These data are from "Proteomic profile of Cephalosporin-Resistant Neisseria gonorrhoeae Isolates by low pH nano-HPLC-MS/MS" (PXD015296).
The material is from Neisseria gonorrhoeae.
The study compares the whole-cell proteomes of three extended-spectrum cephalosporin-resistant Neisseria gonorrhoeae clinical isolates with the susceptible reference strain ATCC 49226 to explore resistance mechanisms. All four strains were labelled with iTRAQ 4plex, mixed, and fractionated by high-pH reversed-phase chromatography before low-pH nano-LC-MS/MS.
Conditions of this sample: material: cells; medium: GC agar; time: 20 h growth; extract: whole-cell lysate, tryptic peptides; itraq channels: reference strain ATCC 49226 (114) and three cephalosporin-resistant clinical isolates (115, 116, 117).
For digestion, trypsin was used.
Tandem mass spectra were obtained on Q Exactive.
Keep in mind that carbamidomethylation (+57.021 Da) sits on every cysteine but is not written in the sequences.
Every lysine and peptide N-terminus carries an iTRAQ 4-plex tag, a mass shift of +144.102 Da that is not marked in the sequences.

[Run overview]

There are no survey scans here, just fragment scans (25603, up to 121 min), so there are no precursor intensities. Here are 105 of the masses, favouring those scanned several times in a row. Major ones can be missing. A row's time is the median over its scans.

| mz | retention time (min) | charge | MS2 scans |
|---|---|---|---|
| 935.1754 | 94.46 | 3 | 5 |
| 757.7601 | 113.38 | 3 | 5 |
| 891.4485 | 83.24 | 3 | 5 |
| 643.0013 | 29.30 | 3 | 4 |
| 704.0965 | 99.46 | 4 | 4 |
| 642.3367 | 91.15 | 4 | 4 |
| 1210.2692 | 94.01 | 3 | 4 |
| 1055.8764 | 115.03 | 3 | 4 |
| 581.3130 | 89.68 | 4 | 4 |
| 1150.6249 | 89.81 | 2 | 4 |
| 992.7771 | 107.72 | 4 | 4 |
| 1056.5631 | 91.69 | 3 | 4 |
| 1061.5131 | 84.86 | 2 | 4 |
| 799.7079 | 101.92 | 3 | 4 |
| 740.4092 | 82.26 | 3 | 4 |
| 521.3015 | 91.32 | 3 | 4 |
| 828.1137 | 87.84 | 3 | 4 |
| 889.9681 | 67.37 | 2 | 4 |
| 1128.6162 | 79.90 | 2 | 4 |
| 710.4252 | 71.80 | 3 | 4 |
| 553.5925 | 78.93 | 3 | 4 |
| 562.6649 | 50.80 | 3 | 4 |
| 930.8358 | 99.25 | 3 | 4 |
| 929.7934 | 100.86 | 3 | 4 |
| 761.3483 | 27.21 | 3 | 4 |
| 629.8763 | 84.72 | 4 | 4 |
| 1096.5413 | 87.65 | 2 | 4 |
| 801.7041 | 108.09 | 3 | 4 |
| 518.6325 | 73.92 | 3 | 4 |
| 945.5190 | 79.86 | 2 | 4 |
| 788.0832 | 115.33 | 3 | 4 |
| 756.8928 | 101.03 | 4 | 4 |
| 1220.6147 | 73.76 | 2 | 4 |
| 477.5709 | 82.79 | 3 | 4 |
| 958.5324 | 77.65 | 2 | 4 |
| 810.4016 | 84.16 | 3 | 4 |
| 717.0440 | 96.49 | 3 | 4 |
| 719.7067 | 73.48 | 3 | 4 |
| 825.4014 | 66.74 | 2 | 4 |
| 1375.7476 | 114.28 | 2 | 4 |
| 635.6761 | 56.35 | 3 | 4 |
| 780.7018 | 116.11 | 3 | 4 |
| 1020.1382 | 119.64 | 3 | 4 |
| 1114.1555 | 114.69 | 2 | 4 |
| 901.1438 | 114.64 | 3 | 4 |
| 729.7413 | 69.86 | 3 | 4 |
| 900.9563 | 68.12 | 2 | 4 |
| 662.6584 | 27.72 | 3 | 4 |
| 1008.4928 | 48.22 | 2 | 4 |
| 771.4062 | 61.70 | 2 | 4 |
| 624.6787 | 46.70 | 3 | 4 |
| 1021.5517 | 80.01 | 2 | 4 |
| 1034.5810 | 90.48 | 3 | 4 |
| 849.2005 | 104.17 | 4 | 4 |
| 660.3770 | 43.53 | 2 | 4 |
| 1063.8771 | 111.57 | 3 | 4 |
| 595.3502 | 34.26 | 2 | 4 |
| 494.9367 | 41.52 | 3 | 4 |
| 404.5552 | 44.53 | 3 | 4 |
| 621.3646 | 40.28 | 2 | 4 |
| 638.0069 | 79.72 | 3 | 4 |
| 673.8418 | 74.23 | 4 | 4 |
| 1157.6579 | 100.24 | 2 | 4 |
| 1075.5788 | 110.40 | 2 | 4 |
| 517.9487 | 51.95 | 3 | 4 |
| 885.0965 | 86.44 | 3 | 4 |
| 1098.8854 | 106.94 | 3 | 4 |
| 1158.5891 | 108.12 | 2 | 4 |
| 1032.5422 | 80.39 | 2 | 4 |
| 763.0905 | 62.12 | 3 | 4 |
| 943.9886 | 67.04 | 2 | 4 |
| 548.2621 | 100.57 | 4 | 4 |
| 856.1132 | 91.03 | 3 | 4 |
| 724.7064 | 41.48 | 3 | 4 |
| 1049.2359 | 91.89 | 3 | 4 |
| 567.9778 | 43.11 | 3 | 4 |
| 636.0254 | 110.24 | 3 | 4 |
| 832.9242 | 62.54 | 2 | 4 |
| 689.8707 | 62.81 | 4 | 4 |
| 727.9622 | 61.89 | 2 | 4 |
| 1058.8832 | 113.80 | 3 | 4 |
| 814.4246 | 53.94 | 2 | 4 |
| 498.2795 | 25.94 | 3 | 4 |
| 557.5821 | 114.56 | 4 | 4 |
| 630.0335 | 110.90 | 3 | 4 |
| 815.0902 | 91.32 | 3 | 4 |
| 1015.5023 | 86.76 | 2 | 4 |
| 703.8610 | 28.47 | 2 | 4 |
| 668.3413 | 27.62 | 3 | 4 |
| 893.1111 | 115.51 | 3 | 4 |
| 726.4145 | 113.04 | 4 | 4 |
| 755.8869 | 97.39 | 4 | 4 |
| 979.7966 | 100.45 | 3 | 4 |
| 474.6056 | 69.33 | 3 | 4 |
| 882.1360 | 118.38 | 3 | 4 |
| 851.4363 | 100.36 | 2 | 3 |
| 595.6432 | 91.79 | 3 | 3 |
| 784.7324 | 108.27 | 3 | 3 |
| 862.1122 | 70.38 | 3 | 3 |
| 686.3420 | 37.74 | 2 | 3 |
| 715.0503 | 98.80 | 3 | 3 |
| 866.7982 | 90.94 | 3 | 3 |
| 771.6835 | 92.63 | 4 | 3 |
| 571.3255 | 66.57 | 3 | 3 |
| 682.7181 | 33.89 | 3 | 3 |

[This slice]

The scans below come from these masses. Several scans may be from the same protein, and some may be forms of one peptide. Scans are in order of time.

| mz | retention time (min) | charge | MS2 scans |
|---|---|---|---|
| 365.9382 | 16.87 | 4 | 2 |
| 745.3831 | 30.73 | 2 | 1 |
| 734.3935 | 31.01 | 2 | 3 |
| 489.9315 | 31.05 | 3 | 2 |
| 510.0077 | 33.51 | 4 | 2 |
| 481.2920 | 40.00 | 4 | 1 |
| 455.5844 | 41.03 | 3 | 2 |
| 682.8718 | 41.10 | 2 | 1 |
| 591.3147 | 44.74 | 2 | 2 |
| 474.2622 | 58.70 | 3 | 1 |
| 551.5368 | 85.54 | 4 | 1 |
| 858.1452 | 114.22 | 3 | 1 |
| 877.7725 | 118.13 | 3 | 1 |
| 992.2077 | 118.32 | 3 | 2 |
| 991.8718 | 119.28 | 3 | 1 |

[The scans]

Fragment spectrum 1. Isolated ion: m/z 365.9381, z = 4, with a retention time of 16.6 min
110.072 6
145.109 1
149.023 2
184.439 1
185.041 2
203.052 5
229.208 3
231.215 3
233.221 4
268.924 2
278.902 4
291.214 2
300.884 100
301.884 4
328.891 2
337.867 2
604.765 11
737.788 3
Match: MYHSGGQHQK (50%)
Fragment assignments: Imm-H at 110.072, y(1) at 291.214, cleaved tag at 145.109

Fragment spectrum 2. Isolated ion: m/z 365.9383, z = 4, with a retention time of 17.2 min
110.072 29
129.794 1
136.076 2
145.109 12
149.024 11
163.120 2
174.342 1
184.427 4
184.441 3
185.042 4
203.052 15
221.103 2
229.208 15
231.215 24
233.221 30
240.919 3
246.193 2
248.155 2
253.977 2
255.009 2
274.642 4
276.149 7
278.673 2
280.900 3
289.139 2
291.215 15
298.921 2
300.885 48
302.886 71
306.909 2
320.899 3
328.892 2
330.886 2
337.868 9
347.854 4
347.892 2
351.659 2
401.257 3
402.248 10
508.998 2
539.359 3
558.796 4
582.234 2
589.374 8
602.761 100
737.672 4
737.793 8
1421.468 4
Match: MYHSGGQHQK (35%)
Fragment assignments: Imm-H at 110.072, y(1) at 291.215, cleaved tag at 145.109, y(2)-NH3 at 402.248, b(1) at 276.149, b(5)-H2O^2 at 351.659, a(1) at 248.155, y(3)^2 at 278.673, Imm-Y at 136.076

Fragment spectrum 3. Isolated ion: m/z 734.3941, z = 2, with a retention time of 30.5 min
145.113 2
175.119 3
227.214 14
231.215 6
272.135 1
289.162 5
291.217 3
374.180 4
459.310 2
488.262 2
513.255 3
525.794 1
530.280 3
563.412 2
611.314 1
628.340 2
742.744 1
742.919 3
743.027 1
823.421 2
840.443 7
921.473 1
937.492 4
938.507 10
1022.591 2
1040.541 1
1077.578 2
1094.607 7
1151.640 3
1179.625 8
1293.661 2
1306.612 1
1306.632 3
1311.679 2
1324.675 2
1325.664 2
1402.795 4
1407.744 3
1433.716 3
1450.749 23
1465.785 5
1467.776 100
Match: GGDRPVNPLENR (99%)
Fragment assignments: prec at 1467.776, y(8) at 938.507, b(10) at 1179.625, b(7) at 840.443, y(9) at 1094.607, y(2) at 289.162, b(8) at 937.492, b(3) at 374.180, y(1) at 175.119, b(4) at 530.280, b(4)-NH3 at 513.255, y(5) at 628.340, b(7)-NH3 at 823.421, b(11) at 1293.661, y(9)-NH3 at 1077.578, b(9)^2 at 525.794, y(2)-NH3 at 272.135, y(5)-NH3 at 611.314, y(8)-NH3 at 921.473

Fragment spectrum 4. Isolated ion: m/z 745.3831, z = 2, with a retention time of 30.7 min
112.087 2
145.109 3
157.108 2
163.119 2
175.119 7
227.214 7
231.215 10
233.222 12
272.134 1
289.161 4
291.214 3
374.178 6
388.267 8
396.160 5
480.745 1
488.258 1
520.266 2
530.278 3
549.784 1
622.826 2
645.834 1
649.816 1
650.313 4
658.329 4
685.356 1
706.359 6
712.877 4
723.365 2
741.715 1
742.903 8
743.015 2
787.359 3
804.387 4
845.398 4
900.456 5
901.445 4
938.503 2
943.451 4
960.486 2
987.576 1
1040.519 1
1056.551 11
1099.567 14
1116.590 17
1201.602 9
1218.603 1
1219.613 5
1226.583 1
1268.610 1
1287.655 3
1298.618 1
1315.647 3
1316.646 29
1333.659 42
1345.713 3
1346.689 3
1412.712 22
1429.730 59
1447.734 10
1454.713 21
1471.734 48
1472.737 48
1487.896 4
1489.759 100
Match: GGDRPVNPLENR with a sodium ion in place of a proton (+21.982 Da); the site is not settled (40%)
Fragment assignments: prec at 1489.759, y(9) at 1116.590, y(9)-NH3 at 1099.567, b(10) at 1201.602, y(1) at 175.119, b(3) at 374.178, y(8)-NH3 at 943.451, b(11)^2 at 658.329, y(2) at 289.161, cleaved tag at 145.109, a(11) at 1287.655, b(4) at 530.278, b(11) at 1315.647, y(8) at 960.486, y(1)-H2O at 157.108, Imm-R-NH3 at 112.087, b(11)-NH3^2 at 649.816, b(11)-NH3 at 1298.618, y(8)^2 at 480.745, y(2)-NH3 at 272.134

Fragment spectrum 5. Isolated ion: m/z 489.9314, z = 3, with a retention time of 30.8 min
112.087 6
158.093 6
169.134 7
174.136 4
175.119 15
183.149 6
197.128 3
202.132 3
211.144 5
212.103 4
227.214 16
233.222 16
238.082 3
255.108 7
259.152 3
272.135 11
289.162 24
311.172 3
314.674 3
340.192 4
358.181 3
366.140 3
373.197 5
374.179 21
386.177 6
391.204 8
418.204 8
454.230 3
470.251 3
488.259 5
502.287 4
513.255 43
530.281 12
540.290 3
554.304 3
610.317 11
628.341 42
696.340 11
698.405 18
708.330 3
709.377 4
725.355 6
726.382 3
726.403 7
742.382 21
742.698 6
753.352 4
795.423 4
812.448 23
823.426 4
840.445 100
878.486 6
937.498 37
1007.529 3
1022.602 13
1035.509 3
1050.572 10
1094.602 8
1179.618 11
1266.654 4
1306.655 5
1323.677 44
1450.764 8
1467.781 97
The same neutral mass as scan 3, in a different charge state and at about the same time. Shared peaks include that scan's b(4), b(7), b(8), b(10), y(1), y(2), y(5) and y(9).
Match: GGDRPVNPLENR (99%)
Fragment assignments: b(7) at 840.445, prec at 1467.781, b(4)-NH3 at 513.255, y(5) at 628.341, b(8) at 937.498, y(2) at 289.162, a(7) at 812.448, b(3) at 374.179, y(6) at 742.382, a(6) at 698.405, y(1) at 175.119, b(4) at 530.281, y(2)-NH3 at 272.135, b(10) at 1179.618, b(9) at 1050.572, y(9) at 1094.602, y(3) at 418.204, b(6) at 726.403, internal PV-CO at 169.134, y(6)-NH3 at 725.355, internal PL-CO at 183.149, y(1)-NH3 at 158.093, Imm-R-NH3 at 112.087, internal PL at 211.144, internal NP at 212.103, a(4) at 502.287, y(11) at 1266.654, b(6)-NH3 at 709.377, a(1) at 174.136, b(7)-NH3 at 823.426, internal PVN at 311.172, y(5)^2 at 314.674, internal NPLE at 454.230, b(2) at 259.152, internal PV at 197.128, b(1) at 202.132

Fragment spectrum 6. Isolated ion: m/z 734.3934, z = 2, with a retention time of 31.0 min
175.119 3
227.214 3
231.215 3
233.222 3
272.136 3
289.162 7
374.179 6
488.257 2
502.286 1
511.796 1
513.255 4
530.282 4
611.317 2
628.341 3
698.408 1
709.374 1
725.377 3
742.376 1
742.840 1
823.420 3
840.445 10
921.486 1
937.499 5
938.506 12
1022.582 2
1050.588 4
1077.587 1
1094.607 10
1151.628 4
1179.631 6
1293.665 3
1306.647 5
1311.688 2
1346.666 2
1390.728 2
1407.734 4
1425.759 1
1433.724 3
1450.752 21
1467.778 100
Same neutral mass as scan 5, in a different charge state and at about the same time. Shared peaks include that scan's b(7), b(8), b(9), b(10), y(1), y(2), y(5) and y(9).
Match: GGDRPVNPLENR (99%)
Fragment assignments: prec at 1467.778, y(8) at 938.506, b(7) at 840.445, y(9) at 1094.607, y(2) at 289.162, b(10) at 1179.631, b(3) at 374.179, b(8) at 937.499, a(10) at 1151.628, b(4) at 530.282, b(4)-NH3 at 513.255, b(9) at 1050.588, y(1) at 175.119, y(5) at 628.341, b(11) at 1293.665, b(7)-NH3 at 823.420, y(2)-NH3 at 272.136, a(9) at 1022.582, y(5)-NH3 at 611.317, y(8)-NH3 at 921.486, b(6)-NH3 at 709.374, y(9)-NH3 at 1077.587, a(4) at 502.286

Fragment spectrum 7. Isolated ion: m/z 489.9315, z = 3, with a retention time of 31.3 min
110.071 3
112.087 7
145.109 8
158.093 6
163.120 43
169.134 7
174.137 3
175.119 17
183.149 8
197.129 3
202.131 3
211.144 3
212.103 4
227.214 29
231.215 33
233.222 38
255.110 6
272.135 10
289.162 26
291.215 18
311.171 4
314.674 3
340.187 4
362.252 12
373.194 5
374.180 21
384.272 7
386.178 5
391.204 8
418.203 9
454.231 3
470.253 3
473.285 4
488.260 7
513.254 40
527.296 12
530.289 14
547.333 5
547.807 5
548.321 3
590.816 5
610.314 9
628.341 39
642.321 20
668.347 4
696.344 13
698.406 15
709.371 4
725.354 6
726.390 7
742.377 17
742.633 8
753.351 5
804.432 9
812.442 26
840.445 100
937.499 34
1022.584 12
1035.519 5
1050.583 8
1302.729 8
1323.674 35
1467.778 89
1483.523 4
The same precursor as scan 5. Shared peaks include scan 5's b(7), b(8), b(9), y(1), y(2), y(3), y(5) and y(5)^2.
Match: GGDRPVNPLENR (99%)
Fragment assignments: b(7) at 840.445, prec at 1467.778, b(4)-NH3 at 513.254, y(5) at 628.341, b(8) at 937.499, y(2) at 289.162, b(3) at 374.180, y(1) at 175.119, a(9) at 1022.584, y(2)-NH3 at 272.135, y(3) at 418.203, b(9) at 1050.583, internal PL-CO at 183.149, cleaved tag at 145.109, Imm-R-NH3 at 112.087, internal PV-CO at 169.134, y(1)-NH3 at 158.093, y(6)-NH3 at 725.354, y(9)^2 at 547.807, internal PLE at 340.187, internal NP at 212.103, internal PVN at 311.171, b(6)-NH3 at 709.371, internal PL at 211.144, b(1) at 202.131, y(5)^2 at 314.674, internal NPLE at 454.231, internal PV at 197.129, a(1) at 174.137

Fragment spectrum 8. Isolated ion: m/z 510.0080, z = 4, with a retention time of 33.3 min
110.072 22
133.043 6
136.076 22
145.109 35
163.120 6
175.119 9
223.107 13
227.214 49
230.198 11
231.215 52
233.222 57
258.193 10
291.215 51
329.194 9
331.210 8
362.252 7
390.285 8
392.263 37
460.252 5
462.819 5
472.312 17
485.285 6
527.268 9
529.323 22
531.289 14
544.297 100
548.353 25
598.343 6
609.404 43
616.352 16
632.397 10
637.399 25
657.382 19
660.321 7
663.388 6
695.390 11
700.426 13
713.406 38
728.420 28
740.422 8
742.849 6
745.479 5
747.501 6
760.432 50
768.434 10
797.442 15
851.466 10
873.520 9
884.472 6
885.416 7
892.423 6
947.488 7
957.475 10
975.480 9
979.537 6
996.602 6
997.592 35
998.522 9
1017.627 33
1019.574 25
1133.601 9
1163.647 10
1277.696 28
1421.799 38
Match: RAGDLACSYADPSHTK (99%)
Fragment assignments: b(4) at 544.297, y(1) at 291.215, y(5) at 713.406, y(2) at 392.263, cleaved tag at 145.109, b(6) at 728.420, Imm-H at 110.072, Imm-Y at 136.076, y(3) at 529.323, b(5) at 657.382, y(4) at 616.352, a(6) at 700.426, b(8)-H2O at 957.475, b(4)-NH3 at 527.268, b(5)^2 at 329.194, b(8) at 975.480, a(8) at 947.488, Imm-C(cam) at 133.043, y(4)-H2O at 598.343
Likely interfering peptide: KGYMTEAEVGR (3+), giving y(1) at 175.119, y(3) at 331.210, y(4) at 460.252, y(5) at 531.289, b(4) at 768.434, y(8) at 892.423, b(6) at 998.522

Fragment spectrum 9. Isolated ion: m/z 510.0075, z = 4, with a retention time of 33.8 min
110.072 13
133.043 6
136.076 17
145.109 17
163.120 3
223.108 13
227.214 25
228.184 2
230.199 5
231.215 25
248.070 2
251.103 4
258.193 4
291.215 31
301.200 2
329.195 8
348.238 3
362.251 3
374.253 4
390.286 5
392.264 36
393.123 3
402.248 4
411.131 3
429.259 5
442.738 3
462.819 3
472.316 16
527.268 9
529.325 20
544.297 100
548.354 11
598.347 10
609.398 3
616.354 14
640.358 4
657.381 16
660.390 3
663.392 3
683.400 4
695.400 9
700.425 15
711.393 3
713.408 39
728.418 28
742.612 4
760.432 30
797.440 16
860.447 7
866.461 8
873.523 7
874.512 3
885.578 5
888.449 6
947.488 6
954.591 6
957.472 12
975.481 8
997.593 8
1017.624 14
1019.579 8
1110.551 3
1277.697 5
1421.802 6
The same precursor as scan 8. Recurring here: scan 8's b(5)^2, b(6), b(8), y(1), y(2), y(3), y(4) and y(5).
Match: RAGDLACSYADPSHTK (99%)
Fragment assignments: b(4) at 544.297, y(5) at 713.408, y(2) at 392.264, y(1) at 291.215, b(6) at 728.418, y(3) at 529.325, Imm-Y at 136.076, cleaved tag at 145.109, b(5) at 657.381, a(6) at 700.425, y(4) at 616.354, internal SY-CO at 223.108, Imm-H at 110.072, b(8)-H2O at 957.472, y(4)-H2O at 598.347, b(4)-NH3 at 527.268, y(5)-H2O at 695.400, b(8) at 975.481, b(5)^2 at 329.195, b(7) at 888.449, Imm-C(cam) at 133.043, a(8) at 947.488, y(2)-H2O at 374.253, internal SY at 251.103, b(5)-NH3 at 640.358, b(6)-NH3 at 711.393, internal CSY-H2O at 393.123, internal CSY at 411.131, internal CS at 248.070

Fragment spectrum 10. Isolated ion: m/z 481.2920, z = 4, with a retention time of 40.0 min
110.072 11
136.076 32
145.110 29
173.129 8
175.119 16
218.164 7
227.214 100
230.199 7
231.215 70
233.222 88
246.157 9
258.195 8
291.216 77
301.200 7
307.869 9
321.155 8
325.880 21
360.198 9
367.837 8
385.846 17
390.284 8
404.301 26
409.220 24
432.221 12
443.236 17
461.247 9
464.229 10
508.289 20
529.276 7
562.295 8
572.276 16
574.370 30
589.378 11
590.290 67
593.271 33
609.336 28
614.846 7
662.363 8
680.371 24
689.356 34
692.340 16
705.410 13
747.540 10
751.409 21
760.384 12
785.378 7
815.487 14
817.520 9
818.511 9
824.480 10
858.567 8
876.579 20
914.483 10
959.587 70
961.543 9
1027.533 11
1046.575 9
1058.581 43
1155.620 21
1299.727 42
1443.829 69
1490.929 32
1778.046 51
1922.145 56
Match: TADNKLDEALKK (90%)
Fragment assignments: y(1) at 291.216, prec at 1922.145, y(9) at 1490.929, cleaved tag at 145.110, b(10)^2 at 680.371, y(5) at 876.579, b(3) at 432.221, y(4) at 747.540, b(1) at 246.157, b(7) at 1046.575, y(5)-H2O at 858.567, a(1) at 218.164

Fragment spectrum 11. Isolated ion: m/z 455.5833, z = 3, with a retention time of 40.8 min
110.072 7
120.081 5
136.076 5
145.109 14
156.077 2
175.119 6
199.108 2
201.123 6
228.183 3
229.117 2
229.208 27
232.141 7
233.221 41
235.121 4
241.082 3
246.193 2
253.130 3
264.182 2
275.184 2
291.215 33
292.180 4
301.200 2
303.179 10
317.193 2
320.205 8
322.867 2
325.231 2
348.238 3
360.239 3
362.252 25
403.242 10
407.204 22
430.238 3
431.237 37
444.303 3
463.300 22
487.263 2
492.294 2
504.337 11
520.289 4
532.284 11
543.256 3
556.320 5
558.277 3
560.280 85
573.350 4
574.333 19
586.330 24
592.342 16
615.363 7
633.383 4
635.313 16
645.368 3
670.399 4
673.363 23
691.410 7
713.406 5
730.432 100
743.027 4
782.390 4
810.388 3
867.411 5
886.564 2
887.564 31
Match: FDIDPEKGR (99%)
Fragment assignments: y(5) at 730.432, b(2) at 407.204, b(4) at 635.313, cleaved tag at 145.109, y(3) at 504.337, y(4)-H2O at 615.363, y(2) at 232.141, y(1) at 175.119, y(5)-NH3 at 713.406, Imm-F at 120.081, internal PEKG at 556.320, y(4) at 633.383, b(3) at 520.289, b(1) at 292.180, a(1) at 264.182, y(4)^2 at 317.193, a(3) at 492.294
Likely interfering peptide: SAQEIVETAK (3+), giving y(1) at 291.215, b(2) at 303.179, y(2) at 362.252, b(3) at 431.237, y(3) at 463.300, b(4) at 560.280, y(4) at 592.342, b(5) at 673.363, y(5) at 691.410

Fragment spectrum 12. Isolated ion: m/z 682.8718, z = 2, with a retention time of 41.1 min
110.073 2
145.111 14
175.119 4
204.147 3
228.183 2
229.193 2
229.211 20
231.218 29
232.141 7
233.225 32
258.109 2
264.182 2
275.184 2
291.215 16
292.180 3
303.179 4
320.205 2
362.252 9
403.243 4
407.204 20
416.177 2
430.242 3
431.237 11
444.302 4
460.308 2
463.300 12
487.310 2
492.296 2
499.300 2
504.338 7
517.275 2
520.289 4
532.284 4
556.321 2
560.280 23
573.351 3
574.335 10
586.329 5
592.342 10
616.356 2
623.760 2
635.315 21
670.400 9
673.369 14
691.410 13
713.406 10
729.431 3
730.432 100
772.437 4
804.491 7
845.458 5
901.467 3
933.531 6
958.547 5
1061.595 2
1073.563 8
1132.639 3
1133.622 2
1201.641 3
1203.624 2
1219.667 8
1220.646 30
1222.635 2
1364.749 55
Same neutral mass as scan 11, in a different charge state and at about the same time. Recurring here: scan 11's b(1), b(2), b(3), b(4), y(1), y(2), y(3) and y(5).
Match: FDIDPEKGR (99%)
Fragment assignments: y(5) at 730.432, prec at 1364.749, b(4) at 635.315, b(2) at 407.204, y(5)-NH3 at 713.406, y(8) at 1073.563, y(3) at 504.338, y(2) at 232.141, y(7) at 958.547, y(6) at 845.458, y(1) at 175.119, b(3) at 520.289, b(1) at 292.180, y(3)-NH3 at 487.310, internal PEK at 499.300, y(4)-NH3 at 616.356, a(1) at 264.182, b(7) at 1133.622, a(3) at 492.296, internal PEKG at 556.321
Likely interfering peptide: SAQEIVETAK (2+), giving y(1) at 291.215, b(2) at 303.179, y(2) at 362.252, b(3) at 431.237, y(3) at 463.300, b(4) at 560.280, y(4) at 592.342, b(5) at 673.369, y(5) at 691.410, b(6) at 772.437, y(6) at 804.491, y(8) at 1061.595, y(9) at 1132.639

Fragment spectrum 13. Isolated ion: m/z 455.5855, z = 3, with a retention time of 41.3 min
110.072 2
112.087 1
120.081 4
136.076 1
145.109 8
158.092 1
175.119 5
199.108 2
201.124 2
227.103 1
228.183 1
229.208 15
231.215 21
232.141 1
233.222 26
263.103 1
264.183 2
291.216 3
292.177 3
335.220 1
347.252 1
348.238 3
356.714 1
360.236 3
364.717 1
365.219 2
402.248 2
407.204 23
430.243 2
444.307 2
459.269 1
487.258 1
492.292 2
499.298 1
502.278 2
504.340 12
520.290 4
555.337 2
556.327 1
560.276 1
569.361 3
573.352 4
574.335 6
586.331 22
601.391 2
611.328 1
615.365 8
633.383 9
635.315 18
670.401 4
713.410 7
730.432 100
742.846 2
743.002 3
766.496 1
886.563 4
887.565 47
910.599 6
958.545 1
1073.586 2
Same neutral mass as scan 12, in a different charge state and at about the same time. Recurring here: that scan's b(3), b(4), y(1), y(2), y(3), y(5), y(7) and y(8).
Match: FDIDPEKGR (99%)
Fragment assignments: y(5) at 730.432, b(2) at 407.204, b(4) at 635.315, y(3) at 504.340, y(4) at 633.383, cleaved tag at 145.109, y(4)-H2O at 615.365, y(5)-NH3 at 713.410, y(1) at 175.119, b(3) at 520.290, Imm-F at 120.081, b(1) at 292.177, internal EK at 402.248, b(3)-H2O at 502.278, a(1) at 264.183, internal PE-CO at 199.108, y(8) at 1073.586, a(3) at 492.292, internal EKG at 459.269, y(2) at 232.141, y(5)-H2O^2 at 356.714, internal PEK at 499.298, Imm-R-NH3 at 112.087, internal PE at 227.103, y(7) at 958.545, y(1)-NH3 at 158.092

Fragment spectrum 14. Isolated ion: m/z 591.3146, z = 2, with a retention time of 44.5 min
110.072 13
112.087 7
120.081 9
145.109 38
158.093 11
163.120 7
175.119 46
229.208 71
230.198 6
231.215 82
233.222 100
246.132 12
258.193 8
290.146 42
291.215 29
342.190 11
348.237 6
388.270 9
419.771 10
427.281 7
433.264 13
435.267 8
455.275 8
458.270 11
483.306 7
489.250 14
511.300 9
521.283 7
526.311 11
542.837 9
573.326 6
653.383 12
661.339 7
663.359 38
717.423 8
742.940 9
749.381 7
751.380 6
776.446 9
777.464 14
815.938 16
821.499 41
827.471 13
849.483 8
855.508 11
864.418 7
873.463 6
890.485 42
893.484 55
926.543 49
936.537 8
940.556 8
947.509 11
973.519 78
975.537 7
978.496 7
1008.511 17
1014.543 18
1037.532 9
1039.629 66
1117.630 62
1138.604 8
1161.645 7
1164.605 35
Match: M(ox)NIAAFAAGR (90%)
Fragment assignments: y(1) at 175.119, y(9) at 890.485, y(7) at 663.359, cleaved tag at 145.109, b(2)-CH4SO at 342.190, b(4)-CH4SO at 526.311, y(1)-NH3 at 158.093, Imm-F at 120.081, y(8) at 776.446, b(3)-CH4SO at 455.275, y(5) at 521.283, Imm-R-NH3 at 112.087, b(5) at 661.339, y(9)-NH3 at 873.463

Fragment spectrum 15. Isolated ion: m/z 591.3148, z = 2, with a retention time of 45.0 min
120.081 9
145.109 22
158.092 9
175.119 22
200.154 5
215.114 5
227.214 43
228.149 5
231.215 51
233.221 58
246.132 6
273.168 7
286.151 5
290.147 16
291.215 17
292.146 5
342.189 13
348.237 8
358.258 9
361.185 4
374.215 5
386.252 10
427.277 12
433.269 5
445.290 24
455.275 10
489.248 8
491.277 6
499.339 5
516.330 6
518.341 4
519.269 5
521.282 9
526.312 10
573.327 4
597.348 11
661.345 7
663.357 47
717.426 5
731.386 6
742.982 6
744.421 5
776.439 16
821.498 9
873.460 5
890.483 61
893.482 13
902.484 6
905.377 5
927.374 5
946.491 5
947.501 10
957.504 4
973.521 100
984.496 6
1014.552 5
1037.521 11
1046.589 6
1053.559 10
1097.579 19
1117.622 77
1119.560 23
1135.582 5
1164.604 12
Same precursor as scan 14. Shared peaks include that scan's b(5), y(1), y(5), y(7), y(8) and y(9).
Match: M(ox)NIAAFAAGR (99%)
Fragment assignments: y(9) at 890.483, y(7) at 663.357, y(1) at 175.119, cleaved tag at 145.109, y(8) at 776.439, internal AAF at 290.147, b(2)-CH4SO at 342.189, b(5)-CH4SO at 597.348, b(3)-CH4SO at 455.275, b(4)-CH4SO at 526.312, Imm-F at 120.081, y(5) at 521.282, y(1)-NH3 at 158.092, b(5) at 661.345, a(3) at 491.277, b(1) at 292.146, y(3)-NH3 at 286.151, y(2)-NH3 at 215.114, b(3) at 519.269, y(9)-NH3 at 873.460, y(4) at 374.215, internal AAFA at 361.185

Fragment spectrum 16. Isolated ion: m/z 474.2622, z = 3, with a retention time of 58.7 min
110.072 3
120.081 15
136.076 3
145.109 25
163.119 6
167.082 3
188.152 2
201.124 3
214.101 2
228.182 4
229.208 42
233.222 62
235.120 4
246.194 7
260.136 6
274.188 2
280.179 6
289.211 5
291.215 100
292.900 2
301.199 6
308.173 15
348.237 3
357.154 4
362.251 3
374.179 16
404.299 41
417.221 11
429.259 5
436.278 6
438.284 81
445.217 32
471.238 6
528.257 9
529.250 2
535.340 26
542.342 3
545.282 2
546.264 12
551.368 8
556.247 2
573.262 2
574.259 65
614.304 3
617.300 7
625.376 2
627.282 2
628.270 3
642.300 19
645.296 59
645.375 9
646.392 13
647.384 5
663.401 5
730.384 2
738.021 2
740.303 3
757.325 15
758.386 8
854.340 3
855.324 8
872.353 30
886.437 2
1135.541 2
Match: N(deam)NAEALQMLK (95%); else NN(deam)AEALQMLK (5%)
Fragment assignments under the best match: y(1) at 291.215, b(4) at 574.259, b(5) at 645.296, y(2) at 404.299, b(3) at 445.217, y(3) at 535.340, cleaved tag at 145.109, b(2) at 374.179, a(4) at 546.264, a(3) at 417.221, b(6) at 758.386, a(5) at 617.300, b(1) at 260.136, y(4) at 663.401, b(2)-NH3 at 357.154, b(5)-NH3 at 628.270, b(7) at 886.437, a(6) at 730.384, y(1)-NH3 at 274.188, b(4)-H2O at 556.247, b(5)-H2O at 627.282

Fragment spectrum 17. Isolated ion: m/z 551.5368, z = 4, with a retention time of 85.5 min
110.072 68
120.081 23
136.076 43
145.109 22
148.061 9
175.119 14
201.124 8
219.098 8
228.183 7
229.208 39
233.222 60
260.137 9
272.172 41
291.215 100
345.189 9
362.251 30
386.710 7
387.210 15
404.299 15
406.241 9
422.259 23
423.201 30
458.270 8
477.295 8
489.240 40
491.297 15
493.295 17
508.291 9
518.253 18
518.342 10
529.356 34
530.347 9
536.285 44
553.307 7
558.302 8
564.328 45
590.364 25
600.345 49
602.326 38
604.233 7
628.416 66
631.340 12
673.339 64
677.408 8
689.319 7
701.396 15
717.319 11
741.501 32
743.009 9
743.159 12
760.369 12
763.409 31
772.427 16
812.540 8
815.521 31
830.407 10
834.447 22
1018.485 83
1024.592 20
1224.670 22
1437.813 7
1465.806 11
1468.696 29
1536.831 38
Match: DYIHVMDLAEGHIAAMK picked at isotope +1 (99%)
Fragment assignments: y(1) at 291.215, b(7) at 1018.485, Imm-H at 110.072, b(4) at 673.339, y(4) at 564.328, b(3) at 536.285, Imm-Y at 136.076, b(2) at 423.201, y(2) at 422.259, cleaved tag at 145.109, y(3) at 493.295, b(5)^2 iso1 at 387.210, b(1) at 260.137, a(3) at 508.291, y(5) at 677.408, b(5)^2 at 386.710

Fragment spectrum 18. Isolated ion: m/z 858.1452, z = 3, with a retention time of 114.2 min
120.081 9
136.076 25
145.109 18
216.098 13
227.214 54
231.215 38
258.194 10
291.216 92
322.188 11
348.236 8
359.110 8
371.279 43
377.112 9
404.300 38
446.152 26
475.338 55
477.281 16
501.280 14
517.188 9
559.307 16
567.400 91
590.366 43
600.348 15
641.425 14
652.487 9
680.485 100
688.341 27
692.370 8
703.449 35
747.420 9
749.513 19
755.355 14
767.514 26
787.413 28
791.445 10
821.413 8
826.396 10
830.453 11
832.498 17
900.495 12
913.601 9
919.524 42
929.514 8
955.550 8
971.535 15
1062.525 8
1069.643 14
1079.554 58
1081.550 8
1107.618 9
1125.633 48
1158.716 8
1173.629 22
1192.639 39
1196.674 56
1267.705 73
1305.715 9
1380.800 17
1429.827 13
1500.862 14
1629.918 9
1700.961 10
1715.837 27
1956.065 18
Match: LLPVLSQDDAALLCSEIDALK (99%)
Fragment assignments: b(5) at 680.485, y(1) at 291.216, b(4) at 567.400, b(11) at 1267.705, y(8) at 1079.554, b(10) at 1196.674, y(3) at 475.338, b(9) at 1125.633, y(4) at 590.366, b(2) at 371.279, y(7) at 919.524, y(9) at 1192.639, y(2) at 404.300, y(5) at 703.449, internal SQDD at 446.152, b(6) at 767.514, b(6)-H2O at 749.513, cleaved tag at 145.109, y(6) at 832.498, b(12) at 1380.800, internal SQ at 216.098, b(1) at 258.194, b(9)-H2O at 1107.618, internal CSE at 377.112, a(5) at 652.487, y(10) at 1305.715, y(8)-NH3 at 1062.525

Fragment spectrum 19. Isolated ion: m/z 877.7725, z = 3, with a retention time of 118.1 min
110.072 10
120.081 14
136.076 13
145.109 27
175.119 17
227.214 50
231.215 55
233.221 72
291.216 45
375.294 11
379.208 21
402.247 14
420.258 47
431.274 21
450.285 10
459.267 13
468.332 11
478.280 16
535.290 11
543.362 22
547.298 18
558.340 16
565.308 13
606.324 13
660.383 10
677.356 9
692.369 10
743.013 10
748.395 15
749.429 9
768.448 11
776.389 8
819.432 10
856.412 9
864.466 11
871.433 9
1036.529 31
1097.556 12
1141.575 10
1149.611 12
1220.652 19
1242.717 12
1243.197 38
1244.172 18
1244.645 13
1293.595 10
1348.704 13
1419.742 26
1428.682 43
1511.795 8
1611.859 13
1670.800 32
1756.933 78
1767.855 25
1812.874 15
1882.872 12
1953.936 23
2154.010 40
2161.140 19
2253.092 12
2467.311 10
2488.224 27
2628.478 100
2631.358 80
Match: unidentified

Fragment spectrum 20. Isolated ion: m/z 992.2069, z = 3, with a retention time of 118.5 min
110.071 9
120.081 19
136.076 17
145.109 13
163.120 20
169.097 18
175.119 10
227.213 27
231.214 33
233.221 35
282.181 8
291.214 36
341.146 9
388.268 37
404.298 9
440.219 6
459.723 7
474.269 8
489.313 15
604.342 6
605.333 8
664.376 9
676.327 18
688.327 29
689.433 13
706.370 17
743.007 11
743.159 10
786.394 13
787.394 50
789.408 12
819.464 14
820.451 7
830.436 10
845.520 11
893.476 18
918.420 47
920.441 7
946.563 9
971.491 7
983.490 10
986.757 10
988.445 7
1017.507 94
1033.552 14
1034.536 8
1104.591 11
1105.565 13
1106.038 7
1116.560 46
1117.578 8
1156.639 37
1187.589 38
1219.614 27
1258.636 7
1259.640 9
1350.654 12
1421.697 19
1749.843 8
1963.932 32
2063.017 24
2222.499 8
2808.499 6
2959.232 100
Match: EVEADVMVVAAYGLILPQDVLDTPK picked at isotope +1 (99%)
Fragment assignments: b(8) at 1017.507, b(6) at 787.394, b(7) at 918.420, b(9) at 1116.560, b(10) at 1187.589, y(9) at 1156.639, y(2) at 388.268, y(1) at 291.214, b(5) at 688.327, b(12) at 1421.697, Imm-Y at 136.076, y(3) at 489.313, cleaved tag at 145.109, internal PQD at 341.146, b(11) iso1 at 1259.640, a(3) at 474.269, b(11) at 1258.636, y(4) at 604.342

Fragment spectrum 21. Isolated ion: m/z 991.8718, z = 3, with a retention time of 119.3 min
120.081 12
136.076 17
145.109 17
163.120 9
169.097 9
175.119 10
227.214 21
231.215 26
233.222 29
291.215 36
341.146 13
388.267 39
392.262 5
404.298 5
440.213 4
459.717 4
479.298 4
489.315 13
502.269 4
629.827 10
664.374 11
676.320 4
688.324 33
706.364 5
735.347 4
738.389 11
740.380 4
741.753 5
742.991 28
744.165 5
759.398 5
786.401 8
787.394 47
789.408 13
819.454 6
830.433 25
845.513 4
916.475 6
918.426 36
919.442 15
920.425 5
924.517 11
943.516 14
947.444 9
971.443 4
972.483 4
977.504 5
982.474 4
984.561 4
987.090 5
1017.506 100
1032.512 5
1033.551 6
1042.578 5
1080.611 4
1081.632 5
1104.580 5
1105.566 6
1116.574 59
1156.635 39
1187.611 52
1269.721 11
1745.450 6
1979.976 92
Match: EVEADVMVVAAYGLILPQDVLDTPK (99%)
Fragment assignments: b(8) at 1017.506, b(9) at 1116.574, b(10) at 1187.611, b(6) at 787.394, y(2) at 388.267, y(9) at 1156.635, y(1) at 291.215, b(7) at 918.426, b(5) at 688.324, cleaved tag at 145.109, Imm-Y at 136.076, y(3) at 489.315, internal PQD at 341.146, y(10) at 1269.721, a(6) at 759.398, internal PQDV at 440.213, b(3) at 502.269

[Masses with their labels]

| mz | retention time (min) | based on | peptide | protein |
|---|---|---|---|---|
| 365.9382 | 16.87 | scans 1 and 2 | MYHSGGQHQK (only a guess) | Membrane protein (A0A378W0Y4), if the peptide is right |
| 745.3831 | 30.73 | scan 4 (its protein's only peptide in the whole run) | GGDRPVNPLENR with a sodium ion in place of a proton (+21.982 Da); the site is not settled (only a guess) | hldE, if the peptide is right (rests on one peptide) |
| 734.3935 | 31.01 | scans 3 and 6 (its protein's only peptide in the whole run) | GGDRPVNPLENR | hldE (rests on one peptide) |
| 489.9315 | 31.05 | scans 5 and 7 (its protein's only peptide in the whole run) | GGDRPVNPLENR | hldE (rests on one peptide) |
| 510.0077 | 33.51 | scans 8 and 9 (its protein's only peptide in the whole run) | RAGDLACSYADPSHTK | galE (rests on one peptide) |
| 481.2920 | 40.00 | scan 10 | TADNKLDEALKK | thrB |
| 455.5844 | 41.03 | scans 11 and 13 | FDIDPEKGR | Membrane protein (A0A378W0Y4) |
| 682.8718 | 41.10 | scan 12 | FDIDPEKGR | Membrane protein (A0A378W0Y4) |
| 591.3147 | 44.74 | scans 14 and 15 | M(ox)NIAAFAAGR | fmt |
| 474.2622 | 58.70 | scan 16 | N(deam)NAEALQMLK (site uncertain) | fmt |
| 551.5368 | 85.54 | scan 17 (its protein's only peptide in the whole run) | DYIHVMDLAEGHIAAMK picked at isotope +1 | galE (rests on one peptide) |
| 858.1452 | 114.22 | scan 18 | LLPVLSQDDAALLCSEIDALK | thrB |
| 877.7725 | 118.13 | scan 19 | unlabelled | - |
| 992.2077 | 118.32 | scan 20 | EVEADVMVVAAYGLILPQDVLDTPK picked at isotope +1 | fmt |
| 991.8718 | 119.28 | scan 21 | EVEADVMVVAAYGLILPQDVLDTPK | fmt |

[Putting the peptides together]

- Scans 8, 9 and 17: 2 peptides of UDP-glucose 4-epimerase (galE, Q05026). These scans cover residues 232-248 and 292-307 of its 338 residues.
- Scans 10 and 18: 2 peptides of Homoserine kinase (thrB, A0AB74EGL6). These scans cover residues 154-174 and 230-241 of its 305 residues.
- Scans 14, 15, 16, 20 and 21: 3 peptides of Methionyl-tRNA formyltransferase (fmt, B4RPX5). These scans cover residues 67-101 and 291-300 of its 308 residues.